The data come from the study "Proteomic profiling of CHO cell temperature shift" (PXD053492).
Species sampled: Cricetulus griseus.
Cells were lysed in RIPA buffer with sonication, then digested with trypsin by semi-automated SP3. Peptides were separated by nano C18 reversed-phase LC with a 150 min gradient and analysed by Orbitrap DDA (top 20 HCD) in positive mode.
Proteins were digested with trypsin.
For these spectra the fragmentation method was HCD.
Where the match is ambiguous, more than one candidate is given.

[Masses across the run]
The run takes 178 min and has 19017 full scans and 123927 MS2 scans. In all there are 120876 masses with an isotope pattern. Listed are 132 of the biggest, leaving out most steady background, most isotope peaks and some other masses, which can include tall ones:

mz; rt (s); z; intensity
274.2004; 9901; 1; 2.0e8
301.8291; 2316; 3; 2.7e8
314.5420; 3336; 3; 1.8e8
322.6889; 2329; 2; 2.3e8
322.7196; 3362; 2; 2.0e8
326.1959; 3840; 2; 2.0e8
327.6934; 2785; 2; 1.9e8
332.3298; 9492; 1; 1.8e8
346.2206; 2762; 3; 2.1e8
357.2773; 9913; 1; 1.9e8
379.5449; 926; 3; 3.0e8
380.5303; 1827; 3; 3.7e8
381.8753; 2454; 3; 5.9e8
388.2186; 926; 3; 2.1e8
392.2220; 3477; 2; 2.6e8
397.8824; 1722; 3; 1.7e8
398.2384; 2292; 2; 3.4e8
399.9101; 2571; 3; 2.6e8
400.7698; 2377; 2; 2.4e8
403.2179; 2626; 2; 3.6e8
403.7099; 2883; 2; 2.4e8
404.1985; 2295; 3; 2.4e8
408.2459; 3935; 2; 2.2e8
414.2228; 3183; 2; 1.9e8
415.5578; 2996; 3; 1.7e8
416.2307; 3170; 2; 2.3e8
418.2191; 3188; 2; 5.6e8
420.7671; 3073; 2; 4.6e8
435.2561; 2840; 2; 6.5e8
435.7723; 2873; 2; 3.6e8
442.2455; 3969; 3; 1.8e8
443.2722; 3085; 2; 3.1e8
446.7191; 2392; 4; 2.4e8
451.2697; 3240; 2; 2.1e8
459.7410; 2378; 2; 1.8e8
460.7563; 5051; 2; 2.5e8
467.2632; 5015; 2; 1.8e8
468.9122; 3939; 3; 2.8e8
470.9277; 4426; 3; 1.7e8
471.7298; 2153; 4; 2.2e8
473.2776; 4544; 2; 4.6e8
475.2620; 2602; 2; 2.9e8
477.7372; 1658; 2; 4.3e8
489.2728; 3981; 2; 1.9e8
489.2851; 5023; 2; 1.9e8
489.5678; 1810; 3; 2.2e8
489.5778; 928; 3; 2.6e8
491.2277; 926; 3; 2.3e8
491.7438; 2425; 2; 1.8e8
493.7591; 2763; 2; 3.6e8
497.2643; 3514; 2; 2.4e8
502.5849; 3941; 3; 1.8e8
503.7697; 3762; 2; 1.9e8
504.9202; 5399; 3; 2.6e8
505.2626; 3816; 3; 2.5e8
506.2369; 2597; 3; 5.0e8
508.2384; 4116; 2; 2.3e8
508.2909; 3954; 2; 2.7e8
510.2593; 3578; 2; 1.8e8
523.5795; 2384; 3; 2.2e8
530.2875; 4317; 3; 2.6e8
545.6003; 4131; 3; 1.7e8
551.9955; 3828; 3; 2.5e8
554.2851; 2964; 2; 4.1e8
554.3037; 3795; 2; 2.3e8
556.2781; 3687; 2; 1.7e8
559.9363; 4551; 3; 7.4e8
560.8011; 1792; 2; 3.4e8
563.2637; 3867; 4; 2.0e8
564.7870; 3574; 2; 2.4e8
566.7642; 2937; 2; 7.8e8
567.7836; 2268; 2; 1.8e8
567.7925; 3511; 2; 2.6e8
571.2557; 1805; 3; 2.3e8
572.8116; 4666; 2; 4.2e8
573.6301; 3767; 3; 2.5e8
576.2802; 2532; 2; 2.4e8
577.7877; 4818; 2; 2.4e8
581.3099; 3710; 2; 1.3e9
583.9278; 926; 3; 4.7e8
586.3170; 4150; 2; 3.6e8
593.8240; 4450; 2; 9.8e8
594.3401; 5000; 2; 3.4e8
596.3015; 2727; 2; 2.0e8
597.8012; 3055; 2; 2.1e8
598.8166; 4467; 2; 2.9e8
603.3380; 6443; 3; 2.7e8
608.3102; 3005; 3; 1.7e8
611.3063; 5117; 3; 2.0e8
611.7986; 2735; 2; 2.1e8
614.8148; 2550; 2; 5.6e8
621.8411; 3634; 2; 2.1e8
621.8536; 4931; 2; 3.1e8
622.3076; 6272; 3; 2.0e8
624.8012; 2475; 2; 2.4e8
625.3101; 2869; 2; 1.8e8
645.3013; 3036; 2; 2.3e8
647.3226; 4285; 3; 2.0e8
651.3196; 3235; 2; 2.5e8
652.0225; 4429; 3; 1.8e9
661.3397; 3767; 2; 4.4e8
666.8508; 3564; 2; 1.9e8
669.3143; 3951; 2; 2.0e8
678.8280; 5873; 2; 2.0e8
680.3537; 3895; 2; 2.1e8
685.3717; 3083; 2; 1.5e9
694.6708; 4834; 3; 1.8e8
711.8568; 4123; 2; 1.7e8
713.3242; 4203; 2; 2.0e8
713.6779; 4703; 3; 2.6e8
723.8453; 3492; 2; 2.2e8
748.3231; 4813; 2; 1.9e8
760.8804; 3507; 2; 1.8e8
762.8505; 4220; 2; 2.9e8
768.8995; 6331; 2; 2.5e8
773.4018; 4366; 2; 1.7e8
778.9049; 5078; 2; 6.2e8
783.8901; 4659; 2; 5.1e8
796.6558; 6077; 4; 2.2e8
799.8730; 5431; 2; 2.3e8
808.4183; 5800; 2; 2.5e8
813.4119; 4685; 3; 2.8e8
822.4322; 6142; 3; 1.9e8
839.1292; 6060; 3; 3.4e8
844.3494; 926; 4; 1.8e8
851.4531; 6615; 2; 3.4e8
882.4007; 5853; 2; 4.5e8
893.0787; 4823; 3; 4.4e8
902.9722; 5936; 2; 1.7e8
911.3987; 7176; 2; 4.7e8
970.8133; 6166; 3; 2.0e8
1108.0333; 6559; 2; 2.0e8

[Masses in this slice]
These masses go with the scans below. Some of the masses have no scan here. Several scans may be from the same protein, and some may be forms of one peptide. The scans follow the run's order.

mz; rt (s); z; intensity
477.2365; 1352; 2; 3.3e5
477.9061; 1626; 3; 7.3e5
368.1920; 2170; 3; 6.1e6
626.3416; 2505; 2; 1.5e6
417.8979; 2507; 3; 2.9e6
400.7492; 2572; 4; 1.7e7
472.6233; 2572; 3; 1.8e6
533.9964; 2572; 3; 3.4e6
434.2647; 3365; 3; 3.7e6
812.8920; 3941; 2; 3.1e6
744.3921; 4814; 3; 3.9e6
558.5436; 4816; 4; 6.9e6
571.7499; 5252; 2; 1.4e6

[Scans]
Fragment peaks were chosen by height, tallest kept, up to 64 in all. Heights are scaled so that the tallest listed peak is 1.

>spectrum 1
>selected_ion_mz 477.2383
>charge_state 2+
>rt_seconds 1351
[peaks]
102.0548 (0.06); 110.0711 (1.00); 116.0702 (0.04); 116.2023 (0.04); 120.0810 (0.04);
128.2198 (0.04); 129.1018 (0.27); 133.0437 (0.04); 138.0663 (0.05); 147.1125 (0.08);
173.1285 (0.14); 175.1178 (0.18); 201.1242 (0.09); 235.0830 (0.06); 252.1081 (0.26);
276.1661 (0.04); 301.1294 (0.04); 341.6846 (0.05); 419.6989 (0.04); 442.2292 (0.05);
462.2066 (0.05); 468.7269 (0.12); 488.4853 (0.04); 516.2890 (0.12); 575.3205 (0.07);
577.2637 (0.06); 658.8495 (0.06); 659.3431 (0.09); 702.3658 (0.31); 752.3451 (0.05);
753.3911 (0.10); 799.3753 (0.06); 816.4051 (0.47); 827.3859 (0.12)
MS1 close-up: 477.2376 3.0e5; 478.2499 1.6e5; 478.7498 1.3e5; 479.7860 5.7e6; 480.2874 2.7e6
Fragment ions: y1 +R 175.1178 | y5 516.2890 | y6 +W 702.3658 | y7 +N 816.4051 | b2 +HN 252.1081 | y7-NH3 799.3753 | b2-NH3 235.0830 | precursor-NH3++ 468.7269 | int(NW) 301.1294 | immonium H 110.0711
Top candidate: HNWGQGVR (prob. 99%)
Protein: Derlin (LOC103161457, A0A8C2QG81)

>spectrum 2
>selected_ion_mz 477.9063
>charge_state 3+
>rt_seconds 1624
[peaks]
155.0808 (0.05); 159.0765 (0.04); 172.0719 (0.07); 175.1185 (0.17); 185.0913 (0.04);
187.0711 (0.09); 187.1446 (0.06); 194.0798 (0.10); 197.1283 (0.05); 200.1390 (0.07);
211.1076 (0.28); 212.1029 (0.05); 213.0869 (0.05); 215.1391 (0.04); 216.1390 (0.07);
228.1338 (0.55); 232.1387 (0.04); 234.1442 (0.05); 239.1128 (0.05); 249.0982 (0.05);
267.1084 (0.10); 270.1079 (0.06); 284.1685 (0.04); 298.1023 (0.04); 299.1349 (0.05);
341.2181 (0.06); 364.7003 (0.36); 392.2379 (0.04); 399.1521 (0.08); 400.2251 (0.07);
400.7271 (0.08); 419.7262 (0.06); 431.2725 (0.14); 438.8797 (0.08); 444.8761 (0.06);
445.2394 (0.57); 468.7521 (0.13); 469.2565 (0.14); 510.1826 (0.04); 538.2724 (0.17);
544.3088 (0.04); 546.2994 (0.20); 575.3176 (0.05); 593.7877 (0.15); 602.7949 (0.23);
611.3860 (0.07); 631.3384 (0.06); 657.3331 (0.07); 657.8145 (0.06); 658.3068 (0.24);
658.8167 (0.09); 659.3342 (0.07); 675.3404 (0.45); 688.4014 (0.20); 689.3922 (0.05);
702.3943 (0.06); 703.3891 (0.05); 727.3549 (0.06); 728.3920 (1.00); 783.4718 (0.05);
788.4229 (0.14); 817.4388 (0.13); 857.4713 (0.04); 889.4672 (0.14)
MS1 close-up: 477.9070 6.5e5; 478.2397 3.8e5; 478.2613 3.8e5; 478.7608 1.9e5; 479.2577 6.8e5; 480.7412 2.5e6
Fragment ions: y1 +R 175.1185 | y4 +GAK 431.2725 | y4++ 216.1390 | y5 +D 546.2994 | y6 +E 675.3404 | y7 +I 788.4229 | y8 +T 889.4672 | y8++ 445.2394 | y10++ +GE 538.2724 | y11++ +E 602.7949 | b2 +VQ 228.1338 | y6-H2O 657.3331 | y6-NH3 658.3068 | y11-H2O++ 593.7877 | y12-H2O++ 657.8145 | b2-NH3 211.1076 | a2 200.1390 | int(EG-CO) 159.0765 | int(EG) 187.0711 | int(TI-CO) 187.1446 | int(TI-H2O) 197.1283 | int(TI) 215.1391
Top candidate: VQEGETIEDGAKR (prob. 99%)
Protein: Oxidized purine nucleoside triphosphate hydrolase (Nudt1, A0A9J7FVR0)

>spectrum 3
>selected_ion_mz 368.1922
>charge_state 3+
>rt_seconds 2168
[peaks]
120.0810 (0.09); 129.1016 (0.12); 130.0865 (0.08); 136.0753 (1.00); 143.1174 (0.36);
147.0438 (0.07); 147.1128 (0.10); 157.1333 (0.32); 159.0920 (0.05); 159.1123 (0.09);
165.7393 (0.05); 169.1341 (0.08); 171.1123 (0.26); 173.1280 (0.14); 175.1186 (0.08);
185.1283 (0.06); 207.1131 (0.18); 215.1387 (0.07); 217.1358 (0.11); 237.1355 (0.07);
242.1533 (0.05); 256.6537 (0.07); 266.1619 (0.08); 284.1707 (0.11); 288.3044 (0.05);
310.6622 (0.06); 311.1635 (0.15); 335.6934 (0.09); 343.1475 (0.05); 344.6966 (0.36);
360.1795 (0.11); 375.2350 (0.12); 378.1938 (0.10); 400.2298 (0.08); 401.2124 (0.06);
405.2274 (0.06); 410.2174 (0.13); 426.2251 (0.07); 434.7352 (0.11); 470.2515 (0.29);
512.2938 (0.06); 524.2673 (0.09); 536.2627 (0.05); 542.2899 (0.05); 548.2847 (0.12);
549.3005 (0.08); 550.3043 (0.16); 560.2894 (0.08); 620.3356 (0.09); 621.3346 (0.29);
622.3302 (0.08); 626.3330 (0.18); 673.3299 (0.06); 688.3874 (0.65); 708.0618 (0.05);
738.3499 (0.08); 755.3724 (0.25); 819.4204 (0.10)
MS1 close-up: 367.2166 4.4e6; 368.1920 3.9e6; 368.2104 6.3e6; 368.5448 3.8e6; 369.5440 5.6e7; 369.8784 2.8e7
Fragment ions: y1 +R 175.1186 | y3 +SL 375.2350 | y4 +H 512.2938 | y4++ 256.6537 | y5 +N 626.3330 | y6 +E 755.3724 | y6++ 378.1938 | y7++ +I 434.7352 | y8++ +A 470.2515 | y6-NH3 738.3499 | y7-NH3++ 426.2251 | a2 207.1131 | immonium Y 136.0753
Top candidate: YAIENHSLR (prob. 99%)
Protein: Kinesin-like protein KIF15 (Kif15, A0A8C2QL71)

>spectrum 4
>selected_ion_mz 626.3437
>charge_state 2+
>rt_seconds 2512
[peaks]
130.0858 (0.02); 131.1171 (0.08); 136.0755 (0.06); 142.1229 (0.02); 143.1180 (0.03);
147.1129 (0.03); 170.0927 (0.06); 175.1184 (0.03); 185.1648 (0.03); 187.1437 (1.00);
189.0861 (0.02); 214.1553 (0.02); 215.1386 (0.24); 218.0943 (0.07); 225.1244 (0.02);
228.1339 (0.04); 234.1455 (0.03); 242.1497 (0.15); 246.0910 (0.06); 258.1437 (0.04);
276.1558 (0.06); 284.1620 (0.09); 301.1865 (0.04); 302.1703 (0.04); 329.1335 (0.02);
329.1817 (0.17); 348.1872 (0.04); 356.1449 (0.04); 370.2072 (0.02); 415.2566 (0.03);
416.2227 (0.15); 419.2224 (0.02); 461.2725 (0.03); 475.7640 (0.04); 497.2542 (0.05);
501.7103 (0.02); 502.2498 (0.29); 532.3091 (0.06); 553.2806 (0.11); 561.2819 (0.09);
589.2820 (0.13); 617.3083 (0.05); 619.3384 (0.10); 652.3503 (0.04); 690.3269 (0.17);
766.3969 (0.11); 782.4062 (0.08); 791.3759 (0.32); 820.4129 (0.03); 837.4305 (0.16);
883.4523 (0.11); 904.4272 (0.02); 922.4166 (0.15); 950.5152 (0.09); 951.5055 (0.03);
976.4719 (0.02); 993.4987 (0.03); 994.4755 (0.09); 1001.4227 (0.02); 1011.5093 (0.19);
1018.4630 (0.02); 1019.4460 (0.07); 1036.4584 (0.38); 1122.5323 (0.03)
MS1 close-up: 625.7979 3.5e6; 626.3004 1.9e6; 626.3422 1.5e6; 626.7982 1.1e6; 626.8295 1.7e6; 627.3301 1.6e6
Fragment ions: y1 +R 175.1184 | y4 +PGS 416.2227 | y5 +H 553.2806 | y6 +V 652.3503 | y7 +N 766.3969 | y8 +A 837.4305 | y8++ 419.2224 | y9 +I 950.5152 | y9++ 475.7640 | y10++ +I 532.3091 | b2 +TS 189.0861 | b3 +I 302.1703 | b4 +I 415.2566 | y8-NH3 820.4129 | b3-H2O 284.1620
Top candidate: TSIIANVHPGSR (prob. 99%)
Protein: Kinesin-like protein KIF15 (Kif15, A0A8C2QL71)
Likely interfering peptide: TLNMTTSPEEK, charge 2, m/z 625.80; its peaks: y1 147.1129 | b2 215.1386 | y2 276.1558 | b3 329.1817 | y4 502.2498 | y5 589.2820 | y6 690.3269 | y7 791.3759 | y8 922.4166 | y9 1036.4584

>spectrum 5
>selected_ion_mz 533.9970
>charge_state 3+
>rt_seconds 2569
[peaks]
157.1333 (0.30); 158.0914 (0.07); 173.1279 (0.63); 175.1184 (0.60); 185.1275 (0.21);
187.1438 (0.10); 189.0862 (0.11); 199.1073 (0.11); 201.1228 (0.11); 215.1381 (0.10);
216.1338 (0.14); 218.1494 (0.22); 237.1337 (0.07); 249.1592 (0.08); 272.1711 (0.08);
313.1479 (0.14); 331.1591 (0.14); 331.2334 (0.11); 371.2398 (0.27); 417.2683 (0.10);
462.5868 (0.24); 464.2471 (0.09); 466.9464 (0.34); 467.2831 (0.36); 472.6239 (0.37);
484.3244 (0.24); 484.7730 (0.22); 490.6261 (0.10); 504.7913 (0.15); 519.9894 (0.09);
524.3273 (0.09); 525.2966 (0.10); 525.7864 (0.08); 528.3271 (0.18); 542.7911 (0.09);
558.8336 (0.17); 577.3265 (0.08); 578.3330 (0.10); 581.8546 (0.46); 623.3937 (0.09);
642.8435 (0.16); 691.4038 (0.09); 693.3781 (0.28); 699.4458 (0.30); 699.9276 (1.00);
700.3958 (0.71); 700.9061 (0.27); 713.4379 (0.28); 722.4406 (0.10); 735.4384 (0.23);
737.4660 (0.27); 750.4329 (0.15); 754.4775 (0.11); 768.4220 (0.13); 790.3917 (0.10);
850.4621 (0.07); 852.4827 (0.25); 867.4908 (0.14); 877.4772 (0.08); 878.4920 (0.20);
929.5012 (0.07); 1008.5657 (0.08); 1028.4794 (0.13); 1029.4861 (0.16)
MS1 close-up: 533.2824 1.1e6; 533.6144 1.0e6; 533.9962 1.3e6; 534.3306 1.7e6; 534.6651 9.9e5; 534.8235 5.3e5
Fragment ions: y1 +R 175.1184 | y4 +PIV 484.3244 | y11++ 581.8546 | y13+++ +PR 472.6239 | b2 +IA 185.1275 | b8 750.4329 | b11++ +PIR 558.8336 | b14++ +PIV 713.4379 | y1-NH3 158.0914 | y5-NH3 623.3937 | y7-NH3++ 417.2683 | y10-H2O++ 524.3273 | y13-NH3++ 699.9276 | y14-NH3++ 735.4384 | a2 157.1333 | precursor-NH3+++ 528.3271 | int(PASG) 313.1479
Top candidate: IAPRPASGPIRPIVR (prob. 90%)
Protein: Large ribosomal subunit protein eL13 (RPL13, Q9Z313)

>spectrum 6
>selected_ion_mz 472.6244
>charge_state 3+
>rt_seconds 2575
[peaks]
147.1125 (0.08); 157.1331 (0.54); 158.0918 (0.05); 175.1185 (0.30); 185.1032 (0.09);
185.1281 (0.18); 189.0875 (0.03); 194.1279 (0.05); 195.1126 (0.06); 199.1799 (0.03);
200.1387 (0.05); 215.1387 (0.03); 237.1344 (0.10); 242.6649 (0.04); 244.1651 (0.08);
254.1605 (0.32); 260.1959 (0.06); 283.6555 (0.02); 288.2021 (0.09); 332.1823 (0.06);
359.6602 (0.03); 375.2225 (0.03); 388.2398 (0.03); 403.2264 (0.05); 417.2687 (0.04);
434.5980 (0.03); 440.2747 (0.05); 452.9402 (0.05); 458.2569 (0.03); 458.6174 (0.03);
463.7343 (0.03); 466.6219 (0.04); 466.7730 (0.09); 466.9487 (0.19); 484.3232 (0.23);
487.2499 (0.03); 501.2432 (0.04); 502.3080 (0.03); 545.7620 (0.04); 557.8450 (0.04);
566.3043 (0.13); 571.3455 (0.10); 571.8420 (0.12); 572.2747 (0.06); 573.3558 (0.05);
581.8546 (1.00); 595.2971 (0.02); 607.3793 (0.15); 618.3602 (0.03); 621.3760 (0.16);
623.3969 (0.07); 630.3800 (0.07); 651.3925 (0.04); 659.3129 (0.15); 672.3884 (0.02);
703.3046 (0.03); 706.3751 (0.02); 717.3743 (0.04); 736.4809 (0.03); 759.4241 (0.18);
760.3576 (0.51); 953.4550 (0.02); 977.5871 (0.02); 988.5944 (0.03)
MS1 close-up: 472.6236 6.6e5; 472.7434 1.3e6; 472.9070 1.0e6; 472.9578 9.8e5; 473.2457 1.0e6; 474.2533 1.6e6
Compared with scan 5, the neutral mass is about 184.12 Da lighter. The two peak together, so the shorter may have broken off the longer in the ion source. Shared peaks include scan 5's y1, y4 and y11++. Shifted by that mass, divided by the ion's charge: scan 5's b8 to 566.3043 (b6 here), b11++ to 466.7730 (b9++ here), b14++ to 621.3760 (b12++ here).
Fragment ions: y1 +R 175.1185 | y4 +PIV 484.3232 | y4++ 242.6649 | y11++ 581.8546 | y11+++ 388.2398 | y12+++ +R 440.2747 | b2 +PR 254.1605 | b6 566.3043 | b6++ 283.6555 | b7++ +P 332.1823 | b9++ +IR 466.7730 | b11++ +PI 571.8420 | b12++ +V 621.3760 | y1-NH3 158.0918 | y5-NH3 623.3969 | y6-NH3 736.4809 | y7-NH3++ 417.2687 | y9-NH3 977.5871 | y12-NH3++ 651.3925 | b2-NH3 237.1344 | b9-NH3++ 458.2569 | precursor-H2O+++ 466.6219 | precursor-NH3+++ 466.9487
Top candidate: PRPASGPIRPIVR (prob. 99%)
Protein: Large ribosomal subunit protein eL13 (RPL13, Q9Z313)

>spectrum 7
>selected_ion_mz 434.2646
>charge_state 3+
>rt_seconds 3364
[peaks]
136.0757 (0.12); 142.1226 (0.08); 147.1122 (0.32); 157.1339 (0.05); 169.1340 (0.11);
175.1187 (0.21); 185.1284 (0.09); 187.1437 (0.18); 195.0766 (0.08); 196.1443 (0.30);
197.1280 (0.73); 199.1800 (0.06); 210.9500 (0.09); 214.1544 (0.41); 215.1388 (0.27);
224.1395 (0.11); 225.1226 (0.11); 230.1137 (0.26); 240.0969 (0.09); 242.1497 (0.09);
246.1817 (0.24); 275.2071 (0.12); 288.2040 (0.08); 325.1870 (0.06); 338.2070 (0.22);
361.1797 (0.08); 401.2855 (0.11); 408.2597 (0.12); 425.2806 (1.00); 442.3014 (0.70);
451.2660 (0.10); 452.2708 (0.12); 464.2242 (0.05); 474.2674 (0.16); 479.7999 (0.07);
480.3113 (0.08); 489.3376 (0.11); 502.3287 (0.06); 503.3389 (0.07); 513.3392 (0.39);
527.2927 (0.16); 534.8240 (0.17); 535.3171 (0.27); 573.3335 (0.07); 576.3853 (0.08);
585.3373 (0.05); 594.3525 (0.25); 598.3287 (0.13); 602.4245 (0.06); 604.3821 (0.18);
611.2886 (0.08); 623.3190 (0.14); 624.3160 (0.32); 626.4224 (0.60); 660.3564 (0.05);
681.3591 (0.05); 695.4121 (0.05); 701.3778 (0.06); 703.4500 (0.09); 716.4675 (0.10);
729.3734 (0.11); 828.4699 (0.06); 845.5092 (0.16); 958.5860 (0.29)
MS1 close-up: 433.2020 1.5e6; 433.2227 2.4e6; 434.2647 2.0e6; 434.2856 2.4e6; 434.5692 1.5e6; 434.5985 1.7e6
Fragment ions: y1 +K 147.1122 | y2 +K 275.2071 | y4 +TL 489.3376 | y5 +L 602.4245 | y6 +N 716.4675 | y7 +E 845.5092 | y8 +L 958.5860 | y8++ 479.7999 | y10++ +TQ 594.3525 | b2 +IT 215.1388 | y9-H2O++ 534.8240 | y9-NH3++ 535.3171 | b2-H2O 197.1280 | b3-H2O 325.1870 | b6-H2O 681.3591 | a2 187.1437
Top candidate: ITQLENLTLKK (prob. 99%)
Protein: Kinesin-like protein KIF15 (Kif15, A0A8C2QL71)

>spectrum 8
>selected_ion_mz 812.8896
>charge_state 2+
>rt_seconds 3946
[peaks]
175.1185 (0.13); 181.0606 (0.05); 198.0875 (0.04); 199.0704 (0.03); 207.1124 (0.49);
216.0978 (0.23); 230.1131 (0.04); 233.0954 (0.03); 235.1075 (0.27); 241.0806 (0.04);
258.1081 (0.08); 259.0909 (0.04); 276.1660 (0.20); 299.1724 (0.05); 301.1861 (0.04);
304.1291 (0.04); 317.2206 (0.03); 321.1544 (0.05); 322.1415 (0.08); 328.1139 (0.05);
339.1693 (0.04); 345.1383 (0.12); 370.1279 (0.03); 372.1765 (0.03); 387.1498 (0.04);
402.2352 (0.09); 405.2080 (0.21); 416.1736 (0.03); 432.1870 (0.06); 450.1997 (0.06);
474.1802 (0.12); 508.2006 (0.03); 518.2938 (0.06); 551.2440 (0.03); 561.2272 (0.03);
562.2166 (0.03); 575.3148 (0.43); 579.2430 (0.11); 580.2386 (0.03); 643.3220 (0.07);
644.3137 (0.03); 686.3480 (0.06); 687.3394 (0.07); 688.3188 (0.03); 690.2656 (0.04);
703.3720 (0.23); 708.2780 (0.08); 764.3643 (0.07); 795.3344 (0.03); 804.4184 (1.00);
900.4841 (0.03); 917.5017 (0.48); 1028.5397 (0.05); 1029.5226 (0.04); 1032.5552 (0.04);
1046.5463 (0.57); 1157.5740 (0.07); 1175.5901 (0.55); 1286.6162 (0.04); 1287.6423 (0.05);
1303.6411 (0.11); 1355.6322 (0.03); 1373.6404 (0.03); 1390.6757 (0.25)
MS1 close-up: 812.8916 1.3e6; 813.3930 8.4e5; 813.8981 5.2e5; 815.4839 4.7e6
Fragment ions: y1 +R 175.1185 | y2 +T 276.1660 | y3 +E 405.2080 | y4 +L 518.2938 | y5 +G 575.3148 | y6 +Q 703.3720 | y7 +T 804.4184 | y8 +I 917.5017 | y9 +E 1046.5463 | y10 +E 1175.5901 | y11 +Q 1303.6411 | y12 +S 1390.6757 | b2 +AY 235.1075 | b3 +S 322.1415 | b4 +Q 450.1997 | b5 +E 579.2430 | b6 +E 708.2780 | y6-NH3 686.3480 | y8-NH3 900.4841 | y9-H2O 1028.5397 | y9-NH3 1029.5226 | y10-H2O 1157.5740 | y11-NH3 1286.6162 | y11-H2O++ 643.3220 | y12-NH3 1373.6404 | b3-H2O 304.1291 | b4-H2O 432.1870 | b5-H2O 561.2272 | b5-NH3 562.2166 | b6-H2O 690.2656 | a2 207.1124 | a5 551.2440 | int(SQ-H2O) 198.0875 | int(SQ) 216.0978 | int(TQ) 230.1131 | int(EE-H2O) 241.0806 | int(QE) 258.1081 | int(EE) 259.0909 | int(QGL) 299.1724 | int(SQE) 345.1383 | int(EEI) 372.1765 | int(QEE) 387.1498 | int(SQEE) 474.1802 | int(YSQE) 508.2006
Top candidate: AYSQEEITQGLETR (prob. 99%)
Protein: G protein-coupled receptor, family C, group 5, member A (Gprc5a, G3HB39)

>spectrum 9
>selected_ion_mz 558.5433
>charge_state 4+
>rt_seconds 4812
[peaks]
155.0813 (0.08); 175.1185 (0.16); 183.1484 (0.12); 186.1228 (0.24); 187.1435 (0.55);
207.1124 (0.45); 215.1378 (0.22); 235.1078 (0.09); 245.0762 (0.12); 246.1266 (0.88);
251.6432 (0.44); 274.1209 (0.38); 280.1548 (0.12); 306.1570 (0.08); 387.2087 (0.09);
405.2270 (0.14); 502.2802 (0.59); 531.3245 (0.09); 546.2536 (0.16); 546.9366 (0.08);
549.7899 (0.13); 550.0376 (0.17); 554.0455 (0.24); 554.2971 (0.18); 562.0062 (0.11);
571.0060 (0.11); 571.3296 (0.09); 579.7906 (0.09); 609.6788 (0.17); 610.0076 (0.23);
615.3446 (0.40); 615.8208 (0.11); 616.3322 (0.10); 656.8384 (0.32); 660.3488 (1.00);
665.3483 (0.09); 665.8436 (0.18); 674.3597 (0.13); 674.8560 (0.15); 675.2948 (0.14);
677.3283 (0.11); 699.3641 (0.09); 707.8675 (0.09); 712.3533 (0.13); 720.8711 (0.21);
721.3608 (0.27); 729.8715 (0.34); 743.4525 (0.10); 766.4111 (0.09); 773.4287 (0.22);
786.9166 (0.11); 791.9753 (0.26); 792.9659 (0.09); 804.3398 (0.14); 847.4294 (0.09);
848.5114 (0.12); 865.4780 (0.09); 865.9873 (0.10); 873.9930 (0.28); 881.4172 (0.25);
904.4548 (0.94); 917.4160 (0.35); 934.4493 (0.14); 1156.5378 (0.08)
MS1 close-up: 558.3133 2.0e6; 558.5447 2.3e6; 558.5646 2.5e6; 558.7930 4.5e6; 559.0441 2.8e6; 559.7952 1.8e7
Fragment ions: y1 +R 175.1185 | y2 +M 306.1570 | y3 +V 405.2270 | y4 +P 502.2802 | y4++ 251.6432 | y5++ +G 280.1548 | y6 +T 660.3488 | y7 +L 773.4287 | y17+++ 615.3446 | b2 +KG 186.1228 | b6 546.2536 | b7 +E 675.2948 | b8 +E 804.3398 | b9 +L 917.4160 | b13++ 665.8436 | b14++ +Q 729.8715 | b13-H2O++ 656.8384 | b14-H2O++ 720.8711 | b14-NH3++ 721.3608 | precursor-H2O++++ 554.0455 | precursor-NH3++++ 554.2971 | int(GP) 155.0813 | int(LT-CO) 187.1435 | int(LT) 215.1378
Top candidate: KGDSSAEELKLATQLTGPVMR (prob. 90%)
Protein: Large ribosomal subunit protein eL13 (RPL13, Q9Z313)

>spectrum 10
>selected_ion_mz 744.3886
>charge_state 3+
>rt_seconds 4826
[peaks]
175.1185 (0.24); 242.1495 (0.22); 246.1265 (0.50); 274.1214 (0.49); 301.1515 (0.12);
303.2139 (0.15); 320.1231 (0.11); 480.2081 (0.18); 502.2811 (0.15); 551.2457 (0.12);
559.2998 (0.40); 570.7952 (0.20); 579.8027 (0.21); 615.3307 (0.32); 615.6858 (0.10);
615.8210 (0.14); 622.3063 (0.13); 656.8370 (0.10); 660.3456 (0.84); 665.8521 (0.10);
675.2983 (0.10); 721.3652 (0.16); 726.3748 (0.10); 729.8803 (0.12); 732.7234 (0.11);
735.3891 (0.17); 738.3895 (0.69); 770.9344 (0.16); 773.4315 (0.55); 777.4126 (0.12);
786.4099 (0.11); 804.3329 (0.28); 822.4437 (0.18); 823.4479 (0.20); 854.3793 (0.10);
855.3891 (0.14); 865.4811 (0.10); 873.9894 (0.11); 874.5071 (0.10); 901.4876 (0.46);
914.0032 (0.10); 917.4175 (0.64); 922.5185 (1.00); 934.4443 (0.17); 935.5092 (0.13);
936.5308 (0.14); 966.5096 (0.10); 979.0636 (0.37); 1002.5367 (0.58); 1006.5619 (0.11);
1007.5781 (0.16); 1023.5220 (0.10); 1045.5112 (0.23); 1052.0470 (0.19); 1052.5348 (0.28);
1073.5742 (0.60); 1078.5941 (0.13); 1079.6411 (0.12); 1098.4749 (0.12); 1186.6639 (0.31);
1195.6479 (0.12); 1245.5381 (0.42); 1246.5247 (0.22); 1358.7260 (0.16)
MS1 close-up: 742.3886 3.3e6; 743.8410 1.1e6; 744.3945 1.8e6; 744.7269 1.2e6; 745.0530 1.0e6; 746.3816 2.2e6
The same neutral mass as scan 9, in a different charge state and at about the same time. Recurring here: that scan's b8, b9, b13++, b14++, y1, y4, y6 and y7.
Fragment ions: y1 +R 175.1185 | y4 +PVM 502.2811 | y5 +G 559.2998 | y6 +T 660.3456 | y7 +L 773.4315 | y8 +Q 901.4876 | y9 +T 1002.5367 | y10 +A 1073.5742 | y11 +L 1186.6639 | y17++ 922.5185 | y19++ +DS 1023.5220 | y20++ +G 1052.0470 | b3 +KGD 301.1515 | b7 675.2983 | b8 +E 804.3329 | b9 +L 917.4175 | b10 +K 1045.5112 | b11++ +L 579.8027 | b12++ +A 615.3307 | b13++ +T 665.8521 | b14++ +Q 729.8803 | b15++ +L 786.4099 | y17-NH3++ 914.0032 | b11-H2O++ 570.7952 | b13-H2O++ 656.8370 | b14-NH3++ 721.3652 | b15-H2O++ 777.4126 | precursor-H2O+++ 738.3895 | int(QL) 242.1495
Top candidate: KGDSSAEELKLATQLTGPVMR (prob. 99%)
Protein: Large ribosomal subunit protein eL13 (RPL13, Q9Z313)

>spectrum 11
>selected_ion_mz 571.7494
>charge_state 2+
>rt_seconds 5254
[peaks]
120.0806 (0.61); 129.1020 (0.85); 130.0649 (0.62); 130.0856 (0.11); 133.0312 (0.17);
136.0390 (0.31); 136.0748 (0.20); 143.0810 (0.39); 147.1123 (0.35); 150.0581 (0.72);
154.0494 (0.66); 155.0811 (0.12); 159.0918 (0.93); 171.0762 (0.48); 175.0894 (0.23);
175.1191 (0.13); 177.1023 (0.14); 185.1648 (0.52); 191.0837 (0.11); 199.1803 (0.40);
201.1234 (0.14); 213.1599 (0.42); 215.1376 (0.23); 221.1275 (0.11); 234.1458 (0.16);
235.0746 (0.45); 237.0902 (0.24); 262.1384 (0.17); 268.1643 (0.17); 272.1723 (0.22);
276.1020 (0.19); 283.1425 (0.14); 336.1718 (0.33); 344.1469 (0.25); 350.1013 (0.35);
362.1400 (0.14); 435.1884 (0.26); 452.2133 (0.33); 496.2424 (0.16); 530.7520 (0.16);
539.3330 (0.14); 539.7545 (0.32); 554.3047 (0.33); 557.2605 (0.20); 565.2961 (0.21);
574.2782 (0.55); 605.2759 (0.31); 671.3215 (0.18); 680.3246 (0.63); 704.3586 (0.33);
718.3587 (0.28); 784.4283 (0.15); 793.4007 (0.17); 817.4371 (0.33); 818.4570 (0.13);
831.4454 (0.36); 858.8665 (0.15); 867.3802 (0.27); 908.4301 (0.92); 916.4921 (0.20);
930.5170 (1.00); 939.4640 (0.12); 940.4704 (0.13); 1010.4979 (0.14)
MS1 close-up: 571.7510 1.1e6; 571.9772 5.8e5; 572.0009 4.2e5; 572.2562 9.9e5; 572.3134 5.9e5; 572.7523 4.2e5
Fragment ions: y1 +R 175.1191 | y5 680.3246 | y6 +I 793.4007 | y7 +D 908.4301 | b2 +M(+15.99)S 235.0746 | b3 +D 350.1013 | y4-H2O 605.2759 | b2-CH4SO 171.0762 | precursor-CH4SO++ 539.7545 | immonium F 120.0806 | immonium W 159.0918
Top candidate: M(+15.99)SDIGDWFR (prob. 95%)
Protein: Derlin (LOC103161457, A0A8C2QG81)

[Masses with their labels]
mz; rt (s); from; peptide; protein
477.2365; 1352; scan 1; HNWGQGVR; Derlin (A0A8C2QG81)
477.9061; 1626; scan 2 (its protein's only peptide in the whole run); VQEGETIEDGAKR; Nudt1 (rests on one peptide)
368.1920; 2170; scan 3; YAIENHSLR; Kif15
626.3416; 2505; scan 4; TSIIANVHPGSR; Kif15
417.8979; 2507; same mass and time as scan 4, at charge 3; TSIIANVHPGSR; Kif15
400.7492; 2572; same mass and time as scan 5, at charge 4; IAPRPASGPIRPIVR; RPL13
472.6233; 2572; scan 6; PRPASGPIRPIVR; RPL13
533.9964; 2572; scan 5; IAPRPASGPIRPIVR; RPL13
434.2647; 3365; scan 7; ITQLENLTLKK; Kif15
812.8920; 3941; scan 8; AYSQEEITQGLETR; Gprc5a
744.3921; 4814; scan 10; KGDSSAEELKLATQLTGPVMR; RPL13
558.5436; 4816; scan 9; KGDSSAEELKLATQLTGPVMR; RPL13
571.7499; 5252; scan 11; M(+15.99)SDIGDWFR; Derlin (A0A8C2QG81)

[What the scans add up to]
- Scans 1 and 11: 2 peptides of Derlin (LOC103161457, A0A8C2QG81). These scans cover residues 1-9 and 241-248 of its 252 residues.
- Scans 3, 4 and 7: 3 peptides of Kinesin-like protein KIF15 (Kif15, A0A8C2QL71). These scans cover residues 334-345, 439-449 and 513-521 of its 1389 residues.
- Scans 5, 6, 9 and 10: 3 peptides of Large ribosomal subunit protein eL13 (RPL13, Q9Z313). These scans cover residues 46-60 and 136-156 of its 211 residues.